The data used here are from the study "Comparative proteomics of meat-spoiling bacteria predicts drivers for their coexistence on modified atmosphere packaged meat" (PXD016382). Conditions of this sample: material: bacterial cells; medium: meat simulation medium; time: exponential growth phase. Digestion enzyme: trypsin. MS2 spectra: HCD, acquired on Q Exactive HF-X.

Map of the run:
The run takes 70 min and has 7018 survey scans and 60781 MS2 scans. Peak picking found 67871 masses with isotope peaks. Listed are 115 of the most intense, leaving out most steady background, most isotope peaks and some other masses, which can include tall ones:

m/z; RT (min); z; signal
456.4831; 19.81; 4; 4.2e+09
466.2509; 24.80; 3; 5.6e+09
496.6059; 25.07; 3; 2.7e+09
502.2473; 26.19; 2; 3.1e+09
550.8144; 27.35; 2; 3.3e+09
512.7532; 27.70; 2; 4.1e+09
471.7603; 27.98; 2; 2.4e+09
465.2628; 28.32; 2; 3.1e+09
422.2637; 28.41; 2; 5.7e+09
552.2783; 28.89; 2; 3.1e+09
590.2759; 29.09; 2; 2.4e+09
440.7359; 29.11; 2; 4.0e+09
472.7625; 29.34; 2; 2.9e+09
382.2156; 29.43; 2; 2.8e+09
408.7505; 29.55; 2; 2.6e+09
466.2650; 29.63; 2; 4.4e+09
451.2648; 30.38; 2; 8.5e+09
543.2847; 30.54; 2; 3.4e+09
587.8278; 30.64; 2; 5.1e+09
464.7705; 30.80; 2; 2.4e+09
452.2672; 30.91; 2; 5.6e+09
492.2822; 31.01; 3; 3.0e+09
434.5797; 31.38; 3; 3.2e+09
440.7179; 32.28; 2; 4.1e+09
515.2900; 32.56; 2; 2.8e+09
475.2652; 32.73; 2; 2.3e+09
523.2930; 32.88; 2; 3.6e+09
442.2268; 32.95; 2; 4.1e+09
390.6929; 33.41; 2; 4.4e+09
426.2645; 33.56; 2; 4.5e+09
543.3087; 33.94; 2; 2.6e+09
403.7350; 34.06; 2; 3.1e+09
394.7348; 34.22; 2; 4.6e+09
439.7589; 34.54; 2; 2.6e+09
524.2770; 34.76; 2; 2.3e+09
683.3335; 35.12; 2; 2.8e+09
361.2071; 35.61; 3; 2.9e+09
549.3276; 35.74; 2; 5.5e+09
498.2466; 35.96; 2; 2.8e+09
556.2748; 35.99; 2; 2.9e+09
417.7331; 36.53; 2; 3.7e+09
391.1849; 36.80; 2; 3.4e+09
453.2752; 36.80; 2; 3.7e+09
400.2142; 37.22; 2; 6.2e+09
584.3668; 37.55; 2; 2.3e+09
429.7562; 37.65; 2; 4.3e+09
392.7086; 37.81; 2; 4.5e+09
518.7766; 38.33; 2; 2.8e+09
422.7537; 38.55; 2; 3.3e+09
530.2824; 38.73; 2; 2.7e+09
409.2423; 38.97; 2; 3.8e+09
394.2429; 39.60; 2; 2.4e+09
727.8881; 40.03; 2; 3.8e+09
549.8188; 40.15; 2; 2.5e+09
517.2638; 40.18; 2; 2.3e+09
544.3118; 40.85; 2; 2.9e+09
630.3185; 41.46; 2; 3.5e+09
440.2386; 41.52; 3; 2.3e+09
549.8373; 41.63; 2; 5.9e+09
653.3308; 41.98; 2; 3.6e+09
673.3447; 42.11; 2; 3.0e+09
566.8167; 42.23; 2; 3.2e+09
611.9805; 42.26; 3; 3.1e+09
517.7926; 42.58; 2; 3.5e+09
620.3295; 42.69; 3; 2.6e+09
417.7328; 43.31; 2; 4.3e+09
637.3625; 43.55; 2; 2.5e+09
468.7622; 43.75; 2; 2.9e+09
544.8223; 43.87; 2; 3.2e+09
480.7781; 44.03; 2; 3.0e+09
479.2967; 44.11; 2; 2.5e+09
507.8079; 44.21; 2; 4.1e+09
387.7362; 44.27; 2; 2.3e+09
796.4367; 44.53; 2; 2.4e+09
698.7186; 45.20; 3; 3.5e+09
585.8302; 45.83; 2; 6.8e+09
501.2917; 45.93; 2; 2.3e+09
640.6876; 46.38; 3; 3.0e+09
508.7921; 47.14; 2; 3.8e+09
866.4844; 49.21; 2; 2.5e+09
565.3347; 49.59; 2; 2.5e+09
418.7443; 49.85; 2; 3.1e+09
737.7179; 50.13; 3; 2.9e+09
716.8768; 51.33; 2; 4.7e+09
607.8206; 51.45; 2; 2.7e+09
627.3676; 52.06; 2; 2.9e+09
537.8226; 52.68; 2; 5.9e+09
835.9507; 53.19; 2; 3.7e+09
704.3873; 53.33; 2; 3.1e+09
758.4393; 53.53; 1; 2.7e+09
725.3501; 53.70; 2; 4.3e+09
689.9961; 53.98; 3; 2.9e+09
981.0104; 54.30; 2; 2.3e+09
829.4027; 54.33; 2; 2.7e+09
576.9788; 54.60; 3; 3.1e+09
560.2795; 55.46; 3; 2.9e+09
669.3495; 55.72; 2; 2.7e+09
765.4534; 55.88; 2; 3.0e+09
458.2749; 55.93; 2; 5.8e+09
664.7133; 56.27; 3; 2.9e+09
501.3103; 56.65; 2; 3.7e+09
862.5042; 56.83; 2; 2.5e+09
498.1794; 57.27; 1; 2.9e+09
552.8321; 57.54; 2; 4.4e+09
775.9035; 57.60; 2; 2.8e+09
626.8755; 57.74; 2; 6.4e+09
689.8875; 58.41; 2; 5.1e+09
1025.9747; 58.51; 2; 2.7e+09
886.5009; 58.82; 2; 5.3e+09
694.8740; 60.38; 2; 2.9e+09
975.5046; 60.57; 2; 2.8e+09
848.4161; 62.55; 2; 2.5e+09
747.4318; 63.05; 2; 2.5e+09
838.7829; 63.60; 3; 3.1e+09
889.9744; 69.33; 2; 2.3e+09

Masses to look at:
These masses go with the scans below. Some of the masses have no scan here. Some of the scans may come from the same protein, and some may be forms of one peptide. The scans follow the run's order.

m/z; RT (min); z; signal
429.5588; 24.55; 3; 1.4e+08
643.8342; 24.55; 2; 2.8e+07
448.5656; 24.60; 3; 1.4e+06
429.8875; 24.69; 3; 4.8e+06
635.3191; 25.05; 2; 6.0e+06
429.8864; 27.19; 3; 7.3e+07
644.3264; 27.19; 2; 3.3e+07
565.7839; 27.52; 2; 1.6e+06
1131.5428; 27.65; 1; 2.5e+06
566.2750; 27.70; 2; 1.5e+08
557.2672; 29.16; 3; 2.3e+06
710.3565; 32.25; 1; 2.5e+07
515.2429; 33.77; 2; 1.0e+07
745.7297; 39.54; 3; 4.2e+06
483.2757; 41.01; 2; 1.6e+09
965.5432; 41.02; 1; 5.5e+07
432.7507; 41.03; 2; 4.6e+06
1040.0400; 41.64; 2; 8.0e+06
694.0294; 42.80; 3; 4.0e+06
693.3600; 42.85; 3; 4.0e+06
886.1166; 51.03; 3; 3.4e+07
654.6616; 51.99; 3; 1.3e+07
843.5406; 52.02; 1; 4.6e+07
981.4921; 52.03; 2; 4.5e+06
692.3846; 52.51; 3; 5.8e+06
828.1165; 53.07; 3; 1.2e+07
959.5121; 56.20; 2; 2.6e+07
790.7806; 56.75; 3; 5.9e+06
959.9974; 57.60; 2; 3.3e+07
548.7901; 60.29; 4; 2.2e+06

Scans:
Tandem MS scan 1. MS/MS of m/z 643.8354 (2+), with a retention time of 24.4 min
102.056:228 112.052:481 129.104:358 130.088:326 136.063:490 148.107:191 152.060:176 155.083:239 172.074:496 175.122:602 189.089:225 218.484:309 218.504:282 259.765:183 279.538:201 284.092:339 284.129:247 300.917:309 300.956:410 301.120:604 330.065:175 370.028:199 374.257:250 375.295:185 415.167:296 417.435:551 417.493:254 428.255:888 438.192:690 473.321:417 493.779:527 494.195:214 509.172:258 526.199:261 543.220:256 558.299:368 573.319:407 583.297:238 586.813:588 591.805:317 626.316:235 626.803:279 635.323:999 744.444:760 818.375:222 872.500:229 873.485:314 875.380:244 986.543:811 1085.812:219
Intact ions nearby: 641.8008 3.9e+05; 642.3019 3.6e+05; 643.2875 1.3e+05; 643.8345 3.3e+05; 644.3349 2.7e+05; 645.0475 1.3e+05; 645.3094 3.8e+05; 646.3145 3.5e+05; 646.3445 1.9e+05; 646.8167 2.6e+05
Rank 1: NGENQVGDVAKR - confident, 99%
Matched peaks: parent-17(2+) at 635.323; y9 at 986.543; y7 at 744.444; b3 at 301.120; y1 at 175.122; y11(2+) at 586.813; y9(2+) at 493.779; b2 at 172.074; y4 at 473.321; y10(2+) at 558.299; b3-17 at 284.092; b4 at 415.167; b5-17 at 526.199; b5 at 543.220; y3 at 374.257; y8 at 872.500; imm. E at 102.056

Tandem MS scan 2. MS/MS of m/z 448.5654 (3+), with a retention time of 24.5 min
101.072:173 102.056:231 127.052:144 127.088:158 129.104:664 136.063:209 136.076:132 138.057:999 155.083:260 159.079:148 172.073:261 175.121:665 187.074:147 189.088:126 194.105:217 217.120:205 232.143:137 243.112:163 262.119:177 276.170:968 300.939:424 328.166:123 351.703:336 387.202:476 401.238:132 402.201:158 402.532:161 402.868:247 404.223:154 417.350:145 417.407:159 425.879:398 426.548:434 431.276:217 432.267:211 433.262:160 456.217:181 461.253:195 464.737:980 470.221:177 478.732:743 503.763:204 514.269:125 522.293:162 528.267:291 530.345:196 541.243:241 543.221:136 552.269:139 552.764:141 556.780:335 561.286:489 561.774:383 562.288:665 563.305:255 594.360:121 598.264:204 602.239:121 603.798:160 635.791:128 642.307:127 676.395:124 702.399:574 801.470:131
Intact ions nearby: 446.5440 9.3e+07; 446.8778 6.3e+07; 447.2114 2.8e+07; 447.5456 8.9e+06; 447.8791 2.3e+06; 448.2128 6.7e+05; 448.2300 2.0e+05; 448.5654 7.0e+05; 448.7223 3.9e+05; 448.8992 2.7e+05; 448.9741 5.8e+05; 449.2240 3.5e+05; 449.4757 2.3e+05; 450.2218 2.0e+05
Against scan 1, this peptide measures about 57.02 Da heavier. The peaks in common include scan 1's b2, b5 and y1. Shifted by that mass, divided by the ion's charge: that scan's y3 to 431.276, y4 to 530.345, y7 to 801.470, y9(2+) to 522.293.
Rank 1: NGENQVGDVAK[+57.0215]R - likely, 70%
Matched peaks: y1 at 175.121; y6 at 702.399; y6(2+) at 351.703; b2 at 172.073; imm. E at 102.056; y3 at 431.276; y4 at 530.345; imm. Q at 101.072; y9(2+) at 522.293; b5 at 543.221; y7(2+) at 401.238; y7 at 801.470

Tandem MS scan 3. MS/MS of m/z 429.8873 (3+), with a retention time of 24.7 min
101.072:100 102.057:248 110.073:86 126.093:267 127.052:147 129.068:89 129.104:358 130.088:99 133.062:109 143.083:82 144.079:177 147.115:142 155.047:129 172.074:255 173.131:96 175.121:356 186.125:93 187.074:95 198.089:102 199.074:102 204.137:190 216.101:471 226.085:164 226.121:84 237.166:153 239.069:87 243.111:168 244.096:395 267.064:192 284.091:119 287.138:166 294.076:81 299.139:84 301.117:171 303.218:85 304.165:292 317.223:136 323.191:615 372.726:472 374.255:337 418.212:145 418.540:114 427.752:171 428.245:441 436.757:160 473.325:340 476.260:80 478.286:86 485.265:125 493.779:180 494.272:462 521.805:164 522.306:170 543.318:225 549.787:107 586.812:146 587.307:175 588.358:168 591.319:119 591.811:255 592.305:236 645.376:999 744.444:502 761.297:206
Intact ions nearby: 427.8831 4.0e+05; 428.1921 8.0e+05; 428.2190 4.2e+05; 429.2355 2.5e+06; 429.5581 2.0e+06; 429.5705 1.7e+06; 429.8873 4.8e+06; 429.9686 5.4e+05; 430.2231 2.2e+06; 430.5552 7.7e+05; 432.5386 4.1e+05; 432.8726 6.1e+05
Relative to scan 1, this peptide measures about 0.98 Da heavier. Shared peaks include that scan's b2, b3, y1, y3, y4 and y7. Moved by the same mass, divided by the ion's charge: scan 1's y9(2+) to 494.272, y11(2+) to 587.307.
Rank 1: NGEN[+0.9840]QVGDVAKR - likely, 75%; or N[+0.9840]GENQVGDVAKR - unlikely, 20%
Too few site-determining ions to place the modification firmly.
Matched peaks for the first candidate: y6 at 645.376; y6(2+) at 323.191; y7 at 744.444; y7(2+) at 372.726; int N[+0.9840]Q-28 at 216.101; y9(2+) at 494.272; y8-17(2+) at 428.245; int N[+0.9840]Q at 244.096; y1 at 175.121; y4 at 473.325; y3 at 374.255; b2 at 172.074; imm. E at 102.057; a2 at 144.079; y11(2+) at 587.307; y8-18(2+) at 427.752; b3 at 301.117; y5 at 588.358; y8(2+) at 436.757; y4(2+) at 237.166; b2-17 at 155.047; y9-18(2+) at 485.265; b3-17 at 284.091; y10-18(2+) at 549.787; imm. Q at 101.072; int GE at 187.074; y2 at 303.218

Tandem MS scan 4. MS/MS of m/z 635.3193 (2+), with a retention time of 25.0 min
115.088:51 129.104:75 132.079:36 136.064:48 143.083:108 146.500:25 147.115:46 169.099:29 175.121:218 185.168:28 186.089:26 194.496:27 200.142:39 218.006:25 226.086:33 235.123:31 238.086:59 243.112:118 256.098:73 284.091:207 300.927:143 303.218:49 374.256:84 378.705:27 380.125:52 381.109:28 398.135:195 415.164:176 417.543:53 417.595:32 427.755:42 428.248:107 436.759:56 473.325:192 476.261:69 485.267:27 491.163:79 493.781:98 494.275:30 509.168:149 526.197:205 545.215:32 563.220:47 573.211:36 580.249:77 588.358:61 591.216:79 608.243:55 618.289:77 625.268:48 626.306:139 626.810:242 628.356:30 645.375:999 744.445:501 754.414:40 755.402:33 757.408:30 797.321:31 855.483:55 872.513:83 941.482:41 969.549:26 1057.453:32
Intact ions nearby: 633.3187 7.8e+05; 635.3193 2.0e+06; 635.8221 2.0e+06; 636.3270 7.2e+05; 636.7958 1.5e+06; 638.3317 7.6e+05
Relative to scan 1, this peptide measures about 17.03 Da lighter. Recurring here: that scan's y1, y3, y4, y7, y8 and y9(2+). Shifted by that mass: scan 1's b3 to 284.091, b4 to 398.135, b5 to 526.197.
Rank 1: N[-17.0265]GENQVGDVAKR - likely, 70%
Matched peaks: y6 at 645.375; y7 at 744.445; parent-17(2+) at 626.810; y1 at 175.121; b3 at 284.091; b5 at 526.197; b4 at 398.135; y4 at 473.325; b5-17 at 509.168; parent-18(2+) at 626.306; int NQ at 243.112; y8-17(2+) at 428.248; y9(2+) at 493.781; y3 at 374.256; y8 at 872.513; a3 at 256.098; y5 at 588.358; y8(2+) at 436.759; b6-17 at 608.243; y8-17 at 855.483; b4-18 at 380.125; y2 at 303.218; b6 at 625.268; y8-18(2+) at 427.755; int AK at 200.142; b8 at 797.321; y6-17 at 628.356; b4-17 at 381.109; y9-17(2+) at 485.267

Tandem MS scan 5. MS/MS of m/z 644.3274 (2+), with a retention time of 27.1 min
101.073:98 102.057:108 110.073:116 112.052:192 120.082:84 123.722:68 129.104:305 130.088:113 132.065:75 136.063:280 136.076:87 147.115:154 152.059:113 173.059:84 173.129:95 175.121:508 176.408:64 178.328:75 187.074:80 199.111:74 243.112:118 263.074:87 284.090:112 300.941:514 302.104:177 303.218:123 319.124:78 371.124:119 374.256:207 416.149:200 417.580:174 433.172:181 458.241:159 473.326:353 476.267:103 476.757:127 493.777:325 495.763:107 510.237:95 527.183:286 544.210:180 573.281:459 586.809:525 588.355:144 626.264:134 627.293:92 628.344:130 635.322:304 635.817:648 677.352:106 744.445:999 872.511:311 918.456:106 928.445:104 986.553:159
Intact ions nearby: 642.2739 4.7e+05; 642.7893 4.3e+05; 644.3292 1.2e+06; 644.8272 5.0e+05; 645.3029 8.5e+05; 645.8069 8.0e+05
Against scan 1, this peptide measures about 0.98 Da heavier. Shared peaks include that scan's y1, y3, y4, y7, y8, y9, y9(2+) and y11(2+). Moved by the same mass: scan 1's b2 to 173.059, b3 to 302.104, b4 to 416.149, b5 to 544.210.
Rank 1: N[+0.9840]GENQVGDVAKR - confident, 99%
Matched peaks: y7 at 744.445; parent-17(2+) at 635.817; y11(2+) at 586.809; y1 at 175.121; y4 at 473.326; y9(2+) at 493.777; y8 at 872.511; parent-18(2+) at 635.322; b5-17 at 527.183; y3 at 374.256; b4 at 416.149; b5 at 544.210; b3 at 302.104; y9 at 986.553; y5 at 588.355; y6-17 at 628.344; y2 at 303.218; int NQ at 243.112; b3-18 at 284.090; imm. E at 102.057; imm. Q at 101.073; b2 at 173.059; int GE at 187.074

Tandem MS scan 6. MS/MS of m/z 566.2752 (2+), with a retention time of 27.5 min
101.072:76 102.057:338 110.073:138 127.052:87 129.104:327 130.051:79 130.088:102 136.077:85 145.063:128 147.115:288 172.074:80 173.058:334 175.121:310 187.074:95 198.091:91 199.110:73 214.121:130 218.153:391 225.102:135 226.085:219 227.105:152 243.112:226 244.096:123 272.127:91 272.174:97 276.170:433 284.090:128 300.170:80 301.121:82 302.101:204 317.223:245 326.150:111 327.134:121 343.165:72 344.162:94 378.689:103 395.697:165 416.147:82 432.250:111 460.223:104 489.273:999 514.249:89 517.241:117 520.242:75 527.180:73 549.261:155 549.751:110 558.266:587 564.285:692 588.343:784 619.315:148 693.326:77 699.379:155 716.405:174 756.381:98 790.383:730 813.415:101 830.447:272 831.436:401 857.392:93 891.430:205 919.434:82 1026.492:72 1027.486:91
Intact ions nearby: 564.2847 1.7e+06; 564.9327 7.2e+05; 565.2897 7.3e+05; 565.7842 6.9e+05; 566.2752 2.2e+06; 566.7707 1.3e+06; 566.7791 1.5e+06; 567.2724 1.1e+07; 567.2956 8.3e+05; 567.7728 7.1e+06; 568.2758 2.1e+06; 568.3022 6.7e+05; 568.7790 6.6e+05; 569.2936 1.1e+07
Against scan 5, this peptide measures about 156.10 Da lighter. Shared peaks include scan 5's b2, b3 and b4. Moved by the same mass: scan 5's y2 to 147.115 (y1 here), y3 to 218.153 (y2 here), y4 to 317.223 (y3 here), y5 to 432.250 (y4 here), y7 to 588.343 (y6 here).
Rank 1: N[+0.9840]GENQVGDVAK - confident, 98%
Matched peaks: y5 at 489.273; y6 at 588.343; y2 at 218.153; imm. E at 102.057; b2 at 173.058; y1-18 at 129.104; y1 at 147.115; y8 at 830.447; y3 at 317.223; b3 at 302.101; y7 at 716.405; y7-17 at 699.379; b3-18 at 284.090; a2 at 145.063; y4 at 432.250; y1-17 at 130.088; y8-17 at 813.415; int VGD at 272.127; b4 at 416.147; imm. Q at 101.072; b5-17 at 527.180; int GDVA at 343.165

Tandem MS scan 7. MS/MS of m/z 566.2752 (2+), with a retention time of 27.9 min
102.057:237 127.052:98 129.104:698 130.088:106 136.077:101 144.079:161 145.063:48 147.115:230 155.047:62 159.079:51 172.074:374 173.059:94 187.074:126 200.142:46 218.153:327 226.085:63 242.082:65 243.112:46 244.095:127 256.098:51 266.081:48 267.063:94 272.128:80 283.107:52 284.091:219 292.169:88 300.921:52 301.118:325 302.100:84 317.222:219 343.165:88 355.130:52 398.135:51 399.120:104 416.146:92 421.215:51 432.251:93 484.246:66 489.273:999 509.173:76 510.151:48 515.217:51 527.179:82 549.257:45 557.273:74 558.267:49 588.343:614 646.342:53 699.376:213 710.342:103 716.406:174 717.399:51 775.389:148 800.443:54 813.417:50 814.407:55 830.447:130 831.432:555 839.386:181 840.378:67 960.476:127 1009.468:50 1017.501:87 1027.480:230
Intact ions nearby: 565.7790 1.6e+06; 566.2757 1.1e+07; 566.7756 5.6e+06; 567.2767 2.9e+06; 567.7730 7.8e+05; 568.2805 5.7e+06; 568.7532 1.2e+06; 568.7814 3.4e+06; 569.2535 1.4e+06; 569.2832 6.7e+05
The same precursor as scan 6 and at about the same time. A modification may sit on another residue here, which would move the fragments between the two sites. Shared peaks include that scan's b4, y1, y2, y3, y4, y5, y6 and y7.
Rank 1: NGEN[+0.9840]QVGDVAK - confident, 98%
Matched peaks: y5 at 489.273; y1-18 at 129.104; y6 at 588.343; y8 at 831.432; b2 at 172.074; y2 at 218.153; b3 at 301.118; imm. E at 102.057; y1 at 147.115; b3-17 at 284.091; y3 at 317.222; y7-17 at 699.376; y7 at 716.406; a2 at 144.079; y9 at 960.476; int N[+0.9840]Q at 244.095; int GE at 187.074; y1-17 at 130.088; b4-17 at 399.120; int GD at 173.059; y4 at 432.251; b4 at 416.146; int N[+0.9840]QV at 343.165; y10 at 1017.501; int GEN[+0.9840] at 302.100; b5-17 at 527.179; int VGD at 272.128; parent-18(2+) at 557.273; b2-17 at 155.047; y8-17 at 814.407; b3-18 at 283.107; b4-18 at 398.135; int GE-28 at 159.079; y8-18 at 813.417; int GD-28 at 145.063; y2-18 at 200.142

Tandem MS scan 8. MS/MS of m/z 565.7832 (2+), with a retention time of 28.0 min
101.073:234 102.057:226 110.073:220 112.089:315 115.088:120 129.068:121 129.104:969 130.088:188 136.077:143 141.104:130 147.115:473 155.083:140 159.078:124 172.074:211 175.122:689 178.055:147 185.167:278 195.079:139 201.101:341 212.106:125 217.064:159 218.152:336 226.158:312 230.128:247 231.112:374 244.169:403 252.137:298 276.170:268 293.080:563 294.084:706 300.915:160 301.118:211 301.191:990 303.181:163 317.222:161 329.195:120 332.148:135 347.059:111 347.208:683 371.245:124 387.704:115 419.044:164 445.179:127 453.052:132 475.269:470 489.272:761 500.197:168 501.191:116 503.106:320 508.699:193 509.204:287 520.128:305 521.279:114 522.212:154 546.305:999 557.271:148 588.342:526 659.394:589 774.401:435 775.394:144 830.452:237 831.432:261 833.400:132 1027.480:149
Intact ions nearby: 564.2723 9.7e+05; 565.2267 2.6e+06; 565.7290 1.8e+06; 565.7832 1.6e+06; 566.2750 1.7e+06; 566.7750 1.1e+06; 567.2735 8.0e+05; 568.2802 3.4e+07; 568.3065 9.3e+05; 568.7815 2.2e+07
Against scan 6, this peptide measures about 0.98 Da lighter. The peaks in common include scan 6's y1, y2, y3, y5, y6 and y8. Moved by the same mass: that scan's b2 to 172.074, b3 to 301.118.
Rank 1: NGENQVGDVAK - confident, 99%
Matched peaks: y1-18 at 129.104; y5 at 489.272; y6 at 588.342; y1 at 147.115; y2 at 218.152; y8 at 830.452; imm. Q at 101.073; imm. E at 102.057; b2 at 172.074; b3 at 301.118; y1-17 at 130.088; y3 at 317.222; parent-17(2+) at 557.271

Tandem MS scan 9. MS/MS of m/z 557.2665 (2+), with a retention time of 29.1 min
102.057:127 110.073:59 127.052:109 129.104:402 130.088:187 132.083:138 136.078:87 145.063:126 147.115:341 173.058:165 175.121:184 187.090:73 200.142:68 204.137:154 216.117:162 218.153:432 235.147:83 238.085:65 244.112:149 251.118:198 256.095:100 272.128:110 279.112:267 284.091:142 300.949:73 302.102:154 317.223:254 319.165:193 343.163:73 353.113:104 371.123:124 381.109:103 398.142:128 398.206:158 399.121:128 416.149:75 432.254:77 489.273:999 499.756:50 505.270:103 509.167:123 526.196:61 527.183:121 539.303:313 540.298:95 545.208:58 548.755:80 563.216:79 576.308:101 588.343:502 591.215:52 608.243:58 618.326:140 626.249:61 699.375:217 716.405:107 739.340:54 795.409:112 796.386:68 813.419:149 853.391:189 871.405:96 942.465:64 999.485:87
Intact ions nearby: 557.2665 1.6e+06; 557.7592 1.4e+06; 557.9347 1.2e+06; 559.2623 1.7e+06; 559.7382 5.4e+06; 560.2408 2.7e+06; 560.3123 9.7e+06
Relative to scan 8, this peptide measures about 17.03 Da lighter. The peaks in common include scan 8's y1, y2, y3, y5 and y6. Moved by the same mass: that scan's y8 to 813.419.
Rank 1: NGEN[-17.0265]QVGDVAK - likely, 75%
Matched peaks: y5 at 489.273; y6 at 588.343; y2 at 218.153; y1-18 at 129.104; y1 at 147.115; y3 at 317.223; y7-17 at 699.375; y1-17 at 130.088; int GD at 173.058; y8-18(2+) at 398.206; y8 at 813.419; b3-17 at 284.091; imm. E at 102.057; int GD-28 at 145.063; b5-17 at 509.167; y8-18 at 795.409; int VGD at 272.128; y7 at 716.405; b4-17 at 381.109; y10 at 999.485; parent-17(2+) at 548.755; y4 at 432.254; int GDVA at 343.163; y2-18 at 200.142; y8-17 at 796.386; y9 at 942.465; b5 at 526.196; b6-17 at 608.243

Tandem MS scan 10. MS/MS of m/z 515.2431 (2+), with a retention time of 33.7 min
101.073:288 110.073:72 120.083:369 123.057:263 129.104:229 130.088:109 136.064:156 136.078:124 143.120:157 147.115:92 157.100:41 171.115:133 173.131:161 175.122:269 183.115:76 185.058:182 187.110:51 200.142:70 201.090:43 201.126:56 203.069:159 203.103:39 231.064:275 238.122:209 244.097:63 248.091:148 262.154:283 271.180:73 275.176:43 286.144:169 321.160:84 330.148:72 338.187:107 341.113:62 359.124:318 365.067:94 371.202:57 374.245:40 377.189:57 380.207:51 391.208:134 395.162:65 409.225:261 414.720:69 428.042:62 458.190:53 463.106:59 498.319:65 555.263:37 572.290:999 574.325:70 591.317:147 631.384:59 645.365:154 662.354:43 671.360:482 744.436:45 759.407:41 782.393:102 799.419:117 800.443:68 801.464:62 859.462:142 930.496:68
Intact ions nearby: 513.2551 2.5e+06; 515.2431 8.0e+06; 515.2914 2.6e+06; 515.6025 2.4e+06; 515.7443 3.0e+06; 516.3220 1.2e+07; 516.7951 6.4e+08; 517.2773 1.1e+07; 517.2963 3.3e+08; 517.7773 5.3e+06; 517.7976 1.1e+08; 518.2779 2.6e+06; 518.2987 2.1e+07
Rank 1: DDQVYAYR - confident, 99%
Matched peaks: y4 at 572.290; y5 at 671.360; b3 at 359.124; imm. Q at 101.073; b2 at 231.064; y1 at 175.122; y3 at 409.225; a2 at 203.069; imm. Y at 136.078; y6 at 799.419; y2 at 338.187; y6-17 at 782.393; y2-17 at 321.160; b3-18 at 341.113; b4 at 458.190; y4-17 at 555.263
Probably co-isolated: VADVAAEVQK (2+), giving y1 at 147.115; b2 at 171.115; y2 at 275.176; b3 at 286.144; y3 at 374.245; y5 at 574.325; y6 at 645.365; y7 at 744.436; y8 at 859.462; y9 at 930.496

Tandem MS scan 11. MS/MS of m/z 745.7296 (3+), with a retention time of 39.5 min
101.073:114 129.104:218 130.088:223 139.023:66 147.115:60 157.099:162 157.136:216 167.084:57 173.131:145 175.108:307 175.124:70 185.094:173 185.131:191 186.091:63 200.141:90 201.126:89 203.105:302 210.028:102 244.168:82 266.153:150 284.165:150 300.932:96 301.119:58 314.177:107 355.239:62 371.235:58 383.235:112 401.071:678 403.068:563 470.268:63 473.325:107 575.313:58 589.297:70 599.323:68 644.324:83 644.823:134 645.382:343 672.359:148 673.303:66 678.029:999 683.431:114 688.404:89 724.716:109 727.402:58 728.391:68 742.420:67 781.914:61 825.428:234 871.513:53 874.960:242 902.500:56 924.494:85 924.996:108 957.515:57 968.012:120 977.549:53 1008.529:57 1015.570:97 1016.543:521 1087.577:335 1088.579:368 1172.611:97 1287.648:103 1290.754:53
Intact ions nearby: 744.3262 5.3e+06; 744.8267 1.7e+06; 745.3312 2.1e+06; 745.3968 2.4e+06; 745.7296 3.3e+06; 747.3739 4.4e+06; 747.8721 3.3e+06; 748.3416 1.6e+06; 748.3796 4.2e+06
Rank 1: TTPSVVSFKN[+0.9840]GENQVGDVAKR with an M+1 precursor - possible, 40%
Matched peaks: y19(3+) at 678.029; y19(2+) at 1016.543; y6 at 645.382; a2 at 175.108; b2 at 203.105; y16(2+) at 874.960; y15(2+) at 825.428; b2-18 at 185.094; int PSV-18 at 266.153; int PSV at 284.165; b7 at 672.359; y12(2+)+i at 644.823; y18(2+) at 968.012; imm. Q at 101.073; int PSVV at 383.235; y17(2+)+i at 924.996; y4 at 473.325; y12 at 1287.648; y11 at 1172.611; y17(2+) at 924.494; y12(2+) at 644.324; y1 at 175.124; int PSVVS at 470.268; y14(2+) at 781.914; int GEN at 301.119

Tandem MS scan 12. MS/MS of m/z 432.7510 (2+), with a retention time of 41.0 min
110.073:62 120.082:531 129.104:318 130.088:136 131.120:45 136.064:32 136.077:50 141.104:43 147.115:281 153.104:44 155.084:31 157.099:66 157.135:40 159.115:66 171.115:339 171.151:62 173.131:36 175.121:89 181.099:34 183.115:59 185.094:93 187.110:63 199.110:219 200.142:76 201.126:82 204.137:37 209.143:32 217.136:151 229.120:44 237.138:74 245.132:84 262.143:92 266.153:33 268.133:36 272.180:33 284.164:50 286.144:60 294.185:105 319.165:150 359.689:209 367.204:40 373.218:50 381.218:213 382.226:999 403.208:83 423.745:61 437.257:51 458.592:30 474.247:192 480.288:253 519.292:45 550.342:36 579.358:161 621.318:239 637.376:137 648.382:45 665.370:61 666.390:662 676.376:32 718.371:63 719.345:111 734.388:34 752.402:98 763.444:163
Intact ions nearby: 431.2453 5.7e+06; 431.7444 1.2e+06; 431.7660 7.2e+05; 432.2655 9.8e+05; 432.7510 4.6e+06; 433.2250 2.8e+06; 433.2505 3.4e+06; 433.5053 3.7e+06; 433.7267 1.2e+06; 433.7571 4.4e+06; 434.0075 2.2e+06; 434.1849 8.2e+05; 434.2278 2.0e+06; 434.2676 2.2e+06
Rank 1: TPSVVSFK - confident, 99%
Matched peaks: y7(2+) at 382.226; y6 at 666.390; imm. F at 120.082; a2 at 171.115; y1-18 at 129.104; y1 at 147.115; y4 at 480.288; b2 at 199.110; y3 at 381.218; y7 at 763.444; y5 at 579.358; y1-17 at 130.088; y2 at 294.185; int PS at 185.094; int SV-28 at 159.115; int PS-28 at 157.099; int SV at 187.110; parent-18(2+) at 423.745; b3 at 286.144; int PSV at 284.164; y7-18(2+) at 373.218; y6-18 at 648.382; b4-18 at 367.204; b3-18 at 268.133; b2-18 at 181.099; int PSV-18 at 266.153

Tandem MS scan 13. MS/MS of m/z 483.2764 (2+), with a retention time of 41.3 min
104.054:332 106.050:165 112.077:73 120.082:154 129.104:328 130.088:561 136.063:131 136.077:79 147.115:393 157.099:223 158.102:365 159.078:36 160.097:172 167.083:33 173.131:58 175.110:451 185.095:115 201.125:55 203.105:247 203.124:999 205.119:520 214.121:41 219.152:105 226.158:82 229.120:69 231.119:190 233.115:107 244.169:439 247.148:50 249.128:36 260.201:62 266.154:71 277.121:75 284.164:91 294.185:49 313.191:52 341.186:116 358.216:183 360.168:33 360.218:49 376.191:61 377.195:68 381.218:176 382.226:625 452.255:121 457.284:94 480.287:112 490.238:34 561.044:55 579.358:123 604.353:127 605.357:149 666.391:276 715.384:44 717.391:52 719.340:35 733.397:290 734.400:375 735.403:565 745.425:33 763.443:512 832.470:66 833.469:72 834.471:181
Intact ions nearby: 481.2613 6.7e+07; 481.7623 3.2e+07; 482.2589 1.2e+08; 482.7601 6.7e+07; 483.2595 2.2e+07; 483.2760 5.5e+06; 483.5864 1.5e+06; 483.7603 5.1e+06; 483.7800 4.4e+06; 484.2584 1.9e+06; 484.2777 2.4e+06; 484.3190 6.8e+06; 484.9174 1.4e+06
Against scan 12, this peptide measures about 101.05 Da heavier. The two peak together, so the shorter may have broken off the longer in the ion source. The peaks in common include that scan's y1, y2, y3, y4, y5, y6, y7 and y7(2+).
Rank 1: TTPSVVSFK - confident, 99%
Matched peaks: y7(2+) at 382.226; y1-17 at 130.088; y7 at 763.443; a2 at 175.110; y1 at 147.115; y1-18 at 129.104; y6 at 666.391; b2 at 203.105; y3 at 381.218; imm. F at 120.082; y5 at 579.358; b2-18 at 185.095; y4 at 480.287; int PSV at 284.164; int PSV-18 at 266.154; y2 at 294.185

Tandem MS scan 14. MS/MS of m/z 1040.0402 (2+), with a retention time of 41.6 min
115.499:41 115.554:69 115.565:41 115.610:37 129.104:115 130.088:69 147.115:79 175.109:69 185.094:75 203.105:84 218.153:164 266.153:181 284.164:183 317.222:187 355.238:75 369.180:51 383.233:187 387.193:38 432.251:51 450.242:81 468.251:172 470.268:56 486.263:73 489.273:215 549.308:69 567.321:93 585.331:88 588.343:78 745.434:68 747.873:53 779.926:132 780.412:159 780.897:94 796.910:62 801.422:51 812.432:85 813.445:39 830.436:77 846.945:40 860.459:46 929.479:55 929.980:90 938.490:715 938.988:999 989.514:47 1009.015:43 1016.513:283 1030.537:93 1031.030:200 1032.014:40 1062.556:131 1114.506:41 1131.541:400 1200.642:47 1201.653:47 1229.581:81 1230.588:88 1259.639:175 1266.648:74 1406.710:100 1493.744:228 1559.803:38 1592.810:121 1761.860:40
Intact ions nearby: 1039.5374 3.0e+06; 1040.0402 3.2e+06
Rank 1: TTPSVVSFKN[+0.9840]GENQVGDVAK with an M+1 precursor - probable, 90%
Matched peaks: y18(2+)+i at 938.988; y18(2+) at 938.490; y11 at 1131.541; y10 at 1016.513; y14 at 1493.744; y5 at 489.273; parent-17(2+) at 1031.030; y3 at 317.222; int PSVV at 383.233; int PSV at 284.164; int PSV-18 at 266.153; y12 at 1259.639; b5-18 at 468.251; y2 at 218.153; b10 at 1062.556; y15 at 1592.810; y1-18 at 129.104; y13 at 1406.710; parent-18(2+) at 1030.537; b6-18 at 567.321; y18-17(2+) at 929.980; b6 at 585.331; y8-18 at 812.432; b2 at 203.105; y1 at 147.115; y6 at 588.343; b2-18 at 185.094; b5 at 486.263; y1-17 at 130.088; a2 at 175.109; y15(2+) at 796.910; int PSVVS at 470.268; y18-18(2+) at 929.479; b4-18 at 369.180; y4 at 432.251; b8-18 at 801.422; y11-17 at 1114.506; b17 at 1761.860; b4 at 387.193

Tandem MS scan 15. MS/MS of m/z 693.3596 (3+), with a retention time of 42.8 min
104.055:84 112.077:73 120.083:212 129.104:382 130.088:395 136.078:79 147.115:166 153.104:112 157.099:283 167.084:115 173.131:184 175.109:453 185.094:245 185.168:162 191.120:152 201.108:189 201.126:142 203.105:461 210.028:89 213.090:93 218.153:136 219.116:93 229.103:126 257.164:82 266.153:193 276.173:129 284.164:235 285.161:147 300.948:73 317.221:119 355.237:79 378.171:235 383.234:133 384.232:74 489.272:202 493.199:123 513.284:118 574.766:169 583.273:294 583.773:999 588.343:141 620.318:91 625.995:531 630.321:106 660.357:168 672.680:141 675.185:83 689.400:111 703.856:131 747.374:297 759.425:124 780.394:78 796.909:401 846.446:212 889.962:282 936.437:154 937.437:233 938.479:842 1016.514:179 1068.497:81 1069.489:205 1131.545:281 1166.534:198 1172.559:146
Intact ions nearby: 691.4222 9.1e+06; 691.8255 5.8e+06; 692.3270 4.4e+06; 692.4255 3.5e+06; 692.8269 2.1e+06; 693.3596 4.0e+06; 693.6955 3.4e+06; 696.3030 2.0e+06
Against scan 6, this peptide measures about 946.52 Da heavier. Recurring here: that scan's y1, y2, y3, y5 and y6.
Rank 1: TTPSVVSFKN[+0.9840]GENQVGDVAK - confident, 98%
Matched peaks: y18(2+) at 938.479; y18(3+) at 625.995; b2 at 203.105; a2 at 175.109; y15(2+) at 796.909; y1-17 at 130.088; y1-18 at 129.104; y14(2+) at 747.374; int VG at 157.099; y17(2+) at 889.962; y11 at 1131.545; b2-18 at 185.094; int PSV at 284.164; y16(2+) at 846.446; imm. F at 120.083; y5 at 489.272; int PSV-18 at 266.153; y10 at 1016.514; y1 at 147.115; int QVG at 285.161; y2-17 at 201.126; y6 at 588.343; y2 at 218.153; int PSVV at 383.234; y13(2+) at 703.856; int FK at 276.173; y3 at 317.221; y12(2+) at 630.321

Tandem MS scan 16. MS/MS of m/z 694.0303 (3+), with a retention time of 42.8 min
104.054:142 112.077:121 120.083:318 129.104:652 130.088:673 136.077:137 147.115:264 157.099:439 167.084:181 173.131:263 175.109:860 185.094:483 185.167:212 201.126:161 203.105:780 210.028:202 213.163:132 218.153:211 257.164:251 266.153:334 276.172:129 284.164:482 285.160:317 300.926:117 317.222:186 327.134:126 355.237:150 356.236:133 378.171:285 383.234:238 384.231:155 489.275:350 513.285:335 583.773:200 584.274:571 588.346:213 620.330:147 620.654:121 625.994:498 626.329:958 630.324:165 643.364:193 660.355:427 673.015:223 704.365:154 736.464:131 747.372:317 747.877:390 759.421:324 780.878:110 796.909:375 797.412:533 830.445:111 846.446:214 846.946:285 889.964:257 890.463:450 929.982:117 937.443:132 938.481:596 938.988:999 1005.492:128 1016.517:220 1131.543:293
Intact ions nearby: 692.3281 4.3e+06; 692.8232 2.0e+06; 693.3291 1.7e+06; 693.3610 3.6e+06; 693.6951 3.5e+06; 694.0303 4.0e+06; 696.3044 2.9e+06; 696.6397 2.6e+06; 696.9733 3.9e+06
Rank 1: TTPSVVSFKN[+0.9840]GENQVGDVAK with an M+2 precursor - probable, 90%
Matched peaks: y18(2+)+i at 938.988; y18(3+)+i at 626.329; a2 at 175.109; b2 at 203.105; y1-17 at 130.088; y1-18 at 129.104; y18(2+) at 938.481; y15(2+)+i at 797.412; y18(3+) at 625.994; b2-18 at 185.094; int PSV at 284.164; y17(2+)+i at 890.463; y14(2+)+i at 747.877; y15(2+) at 796.909; y5 at 489.275; int PSV-18 at 266.153; imm. F at 120.083; int QVG at 285.160; y14(2+) at 747.372; y11 at 1131.543; y16(2+)+i at 846.946; y1 at 147.115; y17(2+) at 889.964; int PSVV at 383.234; y10 at 1016.517; y16(2+) at 846.446; y6 at 588.346; y2 at 218.153; y3 at 317.222; y12(2+) at 630.324; y2-17 at 201.126; y18-17(2+) at 929.982; y8 at 830.445

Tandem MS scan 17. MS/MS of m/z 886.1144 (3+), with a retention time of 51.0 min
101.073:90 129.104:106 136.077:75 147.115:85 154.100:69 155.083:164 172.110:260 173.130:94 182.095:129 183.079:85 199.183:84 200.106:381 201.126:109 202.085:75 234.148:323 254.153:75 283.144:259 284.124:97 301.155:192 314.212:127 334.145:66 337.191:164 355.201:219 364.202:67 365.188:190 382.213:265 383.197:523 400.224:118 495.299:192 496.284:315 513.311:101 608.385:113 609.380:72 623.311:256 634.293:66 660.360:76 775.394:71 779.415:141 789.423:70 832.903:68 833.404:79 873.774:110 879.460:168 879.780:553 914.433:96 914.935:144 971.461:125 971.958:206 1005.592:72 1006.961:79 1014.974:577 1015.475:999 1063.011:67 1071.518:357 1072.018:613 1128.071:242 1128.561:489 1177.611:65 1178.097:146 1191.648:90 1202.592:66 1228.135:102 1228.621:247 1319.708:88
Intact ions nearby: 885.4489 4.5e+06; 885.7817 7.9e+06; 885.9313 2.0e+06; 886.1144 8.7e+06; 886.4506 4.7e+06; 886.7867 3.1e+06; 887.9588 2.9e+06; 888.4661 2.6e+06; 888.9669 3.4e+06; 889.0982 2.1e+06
Rank 1: QATVLISNYDDDQGELLRPYESK with an M+2 precursor - probable, 90%; or QATVLISN[+0.9840]YDDDQGELLRPYESK with an M+1 precursor - unlikely, 10%
Deamidation and a 13C precursor both add about 1 Da.
Matched peaks for the first candidate: y17(2+)+i at 1015.475; y18(2+)+i at 1072.018; y17(2+) at 1014.974; parent-17(3+) at 879.780; b4-17 at 383.197; b2 at 200.106; y18(2+) at 1071.518; y2 at 234.148; b5-17 at 496.284; b4-18 at 382.213; a2 at 172.110; b3-18 at 283.144; y5 at 623.311; y16(2+)+i at 971.958; b3 at 301.155; b5-18 at 495.299; y15(2+)+i at 914.935; y6 at 779.415; b2-18 at 182.095; int TVL at 314.212; y16(2+) at 971.461; b4 at 400.224; b6-18 at 608.385; int TV at 201.126; y1-18 at 129.104; b5 at 513.311; b3-17 at 284.124; y15(2+) at 914.433; int TV-28 at 173.130; a1 at 101.073; y10 at 1191.648; y11 at 1319.708; y1 at 147.115; b2-17 at 183.079; y14(2+)+i at 833.404; y11(2+) at 660.360; imm. Y at 136.077; int SN at 202.085; y8 at 1005.592; y13(2+) at 775.394; y14(2+) at 832.903; y18-17(2+) at 1063.011; b11-18 at 1202.592

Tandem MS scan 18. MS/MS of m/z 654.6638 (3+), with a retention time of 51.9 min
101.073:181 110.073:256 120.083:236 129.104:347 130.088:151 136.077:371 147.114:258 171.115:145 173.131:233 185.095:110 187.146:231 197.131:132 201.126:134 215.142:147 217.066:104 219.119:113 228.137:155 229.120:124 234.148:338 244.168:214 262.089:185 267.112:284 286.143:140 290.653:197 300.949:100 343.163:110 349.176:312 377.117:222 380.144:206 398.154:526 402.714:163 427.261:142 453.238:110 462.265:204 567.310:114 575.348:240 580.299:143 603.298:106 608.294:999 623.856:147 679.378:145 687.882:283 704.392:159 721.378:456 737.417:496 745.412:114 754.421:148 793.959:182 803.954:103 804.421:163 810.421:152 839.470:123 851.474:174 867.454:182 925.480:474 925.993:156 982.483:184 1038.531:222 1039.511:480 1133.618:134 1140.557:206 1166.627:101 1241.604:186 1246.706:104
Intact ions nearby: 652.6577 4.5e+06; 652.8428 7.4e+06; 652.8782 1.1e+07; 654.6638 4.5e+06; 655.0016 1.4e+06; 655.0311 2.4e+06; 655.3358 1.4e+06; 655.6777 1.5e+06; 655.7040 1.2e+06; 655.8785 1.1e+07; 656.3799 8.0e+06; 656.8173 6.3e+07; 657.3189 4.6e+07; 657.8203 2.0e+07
Rank 1: HEMPIITTGDYELLDSK - confident, 99%
Matched peaks: b5 at 608.294; b3 at 398.154; y9 at 1039.511; b6 at 721.378; imm. Y at 136.077; y1-18 at 129.104; y2 at 234.148; y3 at 349.176; b2 at 267.112; y1 at 147.114; imm. H at 110.073; y5 at 575.348; int IT-28 at 187.146; y10 at 1140.557; b3-18 at 380.144; y4 at 462.265; y11 at 1241.604; y8 at 982.483; y7 at 867.454; b7-18 at 804.421; b7-18(2+) at 402.714; y6 at 704.392; y1-17 at 130.088; int IT at 215.142; a5 at 580.299; int LD-28 at 201.126; int IT-18 at 197.131; int LD at 229.120; b8-18(2+) at 453.238
Probably co-isolated: IGDAVEVLKLDGTTQTFR (3+), giving b2 at 171.115; b3 at 286.143; y7 at 810.421; y9 at 1038.531; y10 at 1166.627

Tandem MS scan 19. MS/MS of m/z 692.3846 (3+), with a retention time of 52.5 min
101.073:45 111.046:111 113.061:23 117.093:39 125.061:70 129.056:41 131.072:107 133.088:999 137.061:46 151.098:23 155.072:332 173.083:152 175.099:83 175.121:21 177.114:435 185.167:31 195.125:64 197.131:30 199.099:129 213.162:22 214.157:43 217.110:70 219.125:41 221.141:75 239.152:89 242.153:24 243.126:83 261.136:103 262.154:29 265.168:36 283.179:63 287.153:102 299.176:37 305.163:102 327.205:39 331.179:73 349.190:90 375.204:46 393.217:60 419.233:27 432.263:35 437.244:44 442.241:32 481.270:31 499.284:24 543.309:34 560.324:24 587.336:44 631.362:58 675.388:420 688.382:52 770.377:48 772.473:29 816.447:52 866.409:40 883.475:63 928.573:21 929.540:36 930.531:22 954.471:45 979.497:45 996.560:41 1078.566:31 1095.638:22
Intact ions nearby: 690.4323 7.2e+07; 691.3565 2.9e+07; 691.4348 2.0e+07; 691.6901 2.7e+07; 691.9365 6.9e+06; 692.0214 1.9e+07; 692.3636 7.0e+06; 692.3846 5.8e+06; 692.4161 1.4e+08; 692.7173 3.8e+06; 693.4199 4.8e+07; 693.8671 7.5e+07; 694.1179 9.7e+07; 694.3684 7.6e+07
Rank 1: RLGEGEQLLVINNFTDQK with an M+1 precursor - possible, 60%
Matched peaks: b8 at 883.475; imm. Q at 101.073; y8 at 979.497; b9 at 996.560; y7 at 866.409; b8(2+) at 442.241; y9 at 1078.566; b10 at 1095.638

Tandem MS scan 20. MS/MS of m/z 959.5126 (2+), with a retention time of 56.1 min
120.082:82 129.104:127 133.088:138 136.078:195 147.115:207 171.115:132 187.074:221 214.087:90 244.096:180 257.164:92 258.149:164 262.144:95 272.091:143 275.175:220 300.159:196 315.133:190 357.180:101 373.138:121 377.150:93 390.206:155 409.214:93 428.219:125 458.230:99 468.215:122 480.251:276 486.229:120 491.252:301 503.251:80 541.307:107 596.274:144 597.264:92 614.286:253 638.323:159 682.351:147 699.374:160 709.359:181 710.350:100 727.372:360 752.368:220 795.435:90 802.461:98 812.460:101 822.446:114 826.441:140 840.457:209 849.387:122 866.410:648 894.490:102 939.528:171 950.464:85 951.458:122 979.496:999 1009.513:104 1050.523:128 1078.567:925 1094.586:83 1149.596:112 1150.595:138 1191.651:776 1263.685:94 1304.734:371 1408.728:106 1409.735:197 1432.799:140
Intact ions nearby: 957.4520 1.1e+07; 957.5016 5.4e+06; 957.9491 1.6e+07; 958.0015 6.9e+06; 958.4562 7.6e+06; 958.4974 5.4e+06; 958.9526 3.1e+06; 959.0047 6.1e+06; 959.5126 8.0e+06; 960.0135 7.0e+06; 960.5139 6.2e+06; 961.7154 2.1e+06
Rank 1: LGEGEQLLVINNFTDQK - confident, 99%
Matched peaks: y8 at 979.496; y9 at 1078.567; y10 at 1191.651; y7 at 866.410; y11 at 1304.734; b7 at 727.372; y4 at 491.252; b6 at 614.286; int GE at 187.074; y2 at 275.175; y6 at 752.368; b8 at 840.457; y1 at 147.115; b3 at 300.159; int GEQ at 315.133; b7-18 at 709.359; int DQ at 244.096; b9 at 939.528; y2-17 at 258.149; a7 at 699.374; y5 at 638.323; y3 at 390.206; b6-18 at 596.274; y12 at 1432.799; b2 at 171.115; y1-18 at 129.104; int GEQL at 428.219; y7-17 at 849.387; b5-18 at 468.215; int GEGE at 373.138; b5 at 486.229; b8-18 at 822.446; a8 at 812.460; b4 at 357.180; b7-17 at 710.350; a5 at 458.230; b12-17 at 1263.685; y2-18 at 257.164; b6-17 at 597.264; imm. F at 120.082

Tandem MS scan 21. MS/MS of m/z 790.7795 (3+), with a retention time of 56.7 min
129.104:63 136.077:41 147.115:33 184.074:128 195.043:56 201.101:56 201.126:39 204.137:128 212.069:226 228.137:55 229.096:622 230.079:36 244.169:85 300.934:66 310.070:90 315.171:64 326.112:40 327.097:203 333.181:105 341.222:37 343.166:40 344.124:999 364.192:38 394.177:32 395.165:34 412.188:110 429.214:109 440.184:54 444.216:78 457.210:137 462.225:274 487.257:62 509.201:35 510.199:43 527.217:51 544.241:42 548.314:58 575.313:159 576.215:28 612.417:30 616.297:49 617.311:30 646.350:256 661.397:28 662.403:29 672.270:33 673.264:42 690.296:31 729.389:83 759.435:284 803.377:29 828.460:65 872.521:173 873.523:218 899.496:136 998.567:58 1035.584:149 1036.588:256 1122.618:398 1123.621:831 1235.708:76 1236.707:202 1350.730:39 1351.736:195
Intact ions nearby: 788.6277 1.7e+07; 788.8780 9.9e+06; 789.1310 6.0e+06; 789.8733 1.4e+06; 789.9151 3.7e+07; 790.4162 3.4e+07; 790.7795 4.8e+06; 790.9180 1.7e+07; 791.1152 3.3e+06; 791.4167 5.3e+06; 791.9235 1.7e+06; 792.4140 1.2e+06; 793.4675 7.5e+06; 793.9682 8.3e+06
Rank 1: SKIIGIDLGTTNSAVAVLEGGEPK with an M+1 precursor - probable, 85%
Matched peaks: y9 at 899.496; y2 at 244.169; y7 at 729.389; y8 at 828.460; y1-18 at 129.104; y5 at 487.257; y10 at 998.567; y6 at 616.297; y1 at 147.115; b6 at 612.417

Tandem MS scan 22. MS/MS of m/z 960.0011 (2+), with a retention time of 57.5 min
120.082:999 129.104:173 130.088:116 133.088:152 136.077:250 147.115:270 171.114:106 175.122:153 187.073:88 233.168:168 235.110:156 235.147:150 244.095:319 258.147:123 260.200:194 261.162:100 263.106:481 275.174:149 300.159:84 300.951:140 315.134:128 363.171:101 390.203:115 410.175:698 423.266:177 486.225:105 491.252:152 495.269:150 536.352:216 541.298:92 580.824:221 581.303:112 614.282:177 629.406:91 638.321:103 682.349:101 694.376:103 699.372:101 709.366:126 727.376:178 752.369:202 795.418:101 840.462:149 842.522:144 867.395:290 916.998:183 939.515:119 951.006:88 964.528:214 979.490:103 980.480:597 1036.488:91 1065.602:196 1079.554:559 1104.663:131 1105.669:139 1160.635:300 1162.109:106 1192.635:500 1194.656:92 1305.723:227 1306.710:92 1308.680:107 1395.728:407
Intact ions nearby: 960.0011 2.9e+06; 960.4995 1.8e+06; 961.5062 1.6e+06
Relative to scan 20, the neutral mass is about 0.98 Da heavier. Recurring here: scan 20's b7, b8, y1, y2, y3, y4, y5 and y6. Moved by the same mass: scan 20's y7 to 867.395, y8 to 980.480, y9 to 1079.554, y10 to 1192.635, y11 to 1305.723.
Rank 1: LGEGEQLLVIN[+0.9840]NFTDQK - probable, 95%
Matched peaks: imm. F at 120.082; y8 at 980.480; y9 at 1079.554; y10 at 1192.635; int DQ at 244.095; y7 at 867.395; y1 at 147.115; y11 at 1305.723; y6 at 752.369; b7 at 727.376; b6 at 614.282; y1-18 at 129.104; y4 at 491.252; b8 at 840.462; y2 at 275.174; int GEQ at 315.134; b7-18 at 709.366; y2-17 at 258.147; y1-17 at 130.088; y3 at 390.203; b2 at 171.114; b5 at 486.225; y5 at 638.321; int NFT at 363.171; a7 at 699.372; parent-18(2+) at 951.006; int GE at 187.073; b3 at 300.159

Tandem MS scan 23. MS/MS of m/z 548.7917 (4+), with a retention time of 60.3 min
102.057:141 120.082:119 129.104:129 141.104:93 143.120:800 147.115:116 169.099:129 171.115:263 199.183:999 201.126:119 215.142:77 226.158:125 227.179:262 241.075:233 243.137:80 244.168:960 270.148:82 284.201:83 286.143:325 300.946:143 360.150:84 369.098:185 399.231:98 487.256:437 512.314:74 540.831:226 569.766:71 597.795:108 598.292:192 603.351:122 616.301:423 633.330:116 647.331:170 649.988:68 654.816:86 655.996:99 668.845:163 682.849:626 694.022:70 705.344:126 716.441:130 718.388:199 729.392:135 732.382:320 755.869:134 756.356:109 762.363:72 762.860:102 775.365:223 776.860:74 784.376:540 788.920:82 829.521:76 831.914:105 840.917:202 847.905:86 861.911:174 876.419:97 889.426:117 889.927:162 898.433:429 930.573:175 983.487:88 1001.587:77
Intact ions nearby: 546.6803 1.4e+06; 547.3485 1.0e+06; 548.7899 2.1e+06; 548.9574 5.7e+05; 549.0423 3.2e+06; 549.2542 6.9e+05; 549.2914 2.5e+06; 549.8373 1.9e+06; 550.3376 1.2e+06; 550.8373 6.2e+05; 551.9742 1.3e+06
Rank 1: no confident match

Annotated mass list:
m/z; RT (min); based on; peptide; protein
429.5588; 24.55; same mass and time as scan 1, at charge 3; NGENQVGDVAKR; dnaK
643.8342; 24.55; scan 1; NGENQVGDVAKR; dnaK
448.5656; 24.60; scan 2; NGENQVGDVAK[+57.0215]R (uncertain); dnaK, if the peptide is right
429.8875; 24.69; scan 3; NGEN[+0.9840]QVGDVAKR (site uncertain); dnaK
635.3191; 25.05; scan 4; N[-17.0265]GENQVGDVAKR (uncertain); dnaK, if the peptide is right
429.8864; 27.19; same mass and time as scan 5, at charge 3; N[+0.9840]GENQVGDVAKR; dnaK
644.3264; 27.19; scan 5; N[+0.9840]GENQVGDVAKR; dnaK
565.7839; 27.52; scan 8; NGENQVGDVAK; dnaK
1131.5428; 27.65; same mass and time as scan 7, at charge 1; NGEN[+0.9840]QVGDVAK; dnaK
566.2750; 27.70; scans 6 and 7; N[+0.9840]GENQVGDVAK; dnaK
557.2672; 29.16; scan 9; NGEN[-17.0265]QVGDVAK (uncertain); dnaK, if the peptide is right
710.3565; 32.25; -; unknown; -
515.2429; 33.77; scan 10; DDQVYAYR; Alpha-glucosidase (A0AB35G0W7)
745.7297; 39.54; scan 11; TTPSVVSFKN[+0.9840]GENQVGDVAKR with an M+1 precursor (only a guess); dnaK, if the peptide is right
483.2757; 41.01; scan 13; TTPSVVSFK; dnaK
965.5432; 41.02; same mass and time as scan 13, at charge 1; TTPSVVSFK; dnaK
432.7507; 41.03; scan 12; TPSVVSFK; dnaK
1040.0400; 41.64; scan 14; TTPSVVSFKN[+0.9840]GENQVGDVAK with an M+1 precursor; dnaK
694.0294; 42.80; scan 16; TTPSVVSFKN[+0.9840]GENQVGDVAK with an M+2 precursor; dnaK
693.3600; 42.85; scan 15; TTPSVVSFKN[+0.9840]GENQVGDVAK; dnaK
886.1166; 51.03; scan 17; QATVLISNYDDDQGELLRPYESK with an M+2 precursor; Alpha-glucosidase (A0AB35G0W7)
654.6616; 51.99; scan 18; HEMPIITTGDYELLDSK; Alpha-glucosidase (A0AB35G0W7)
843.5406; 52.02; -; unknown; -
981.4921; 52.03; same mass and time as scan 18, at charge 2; HEMPIITTGDYELLDSK; Alpha-glucosidase (A0AB35G0W7)
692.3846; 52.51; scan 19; RLGEGEQLLVINNFTDQK with an M+1 precursor (uncertain); Alpha-glucosidase (A0AB35G0W7), if the peptide is right
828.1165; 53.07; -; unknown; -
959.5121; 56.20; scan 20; LGEGEQLLVINNFTDQK; Alpha-glucosidase (A0AB35G0W7)
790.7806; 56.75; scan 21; SKIIGIDLGTTNSAVAVLEGGEPK with an M+1 precursor; dnaK
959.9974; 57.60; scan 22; LGEGEQLLVIN[+0.9840]NFTDQK; Alpha-glucosidase (A0AB35G0W7)
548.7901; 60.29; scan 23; unknown; -

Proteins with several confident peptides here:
- Scans 1, 3, 5, 6, 7, 8, 12, 13, 14, 15, 16 and 21: 6 peptides of Chaperone protein DnaK (dnaK, A0AB35FWL2). These scans cover residues 2-25 and 35-55 of its 614 residues. Scans 2, 4, 9 and 11 may belong here too.
- Scans 10, 17, 18, 20 and 22: 4 peptides of Alpha-glucosidase (KII88_07555, A0AB35G0W7). These scans cover residues 480-504, 506-522 and 532-554 of its 558 residues. Scan 19 may belong here too.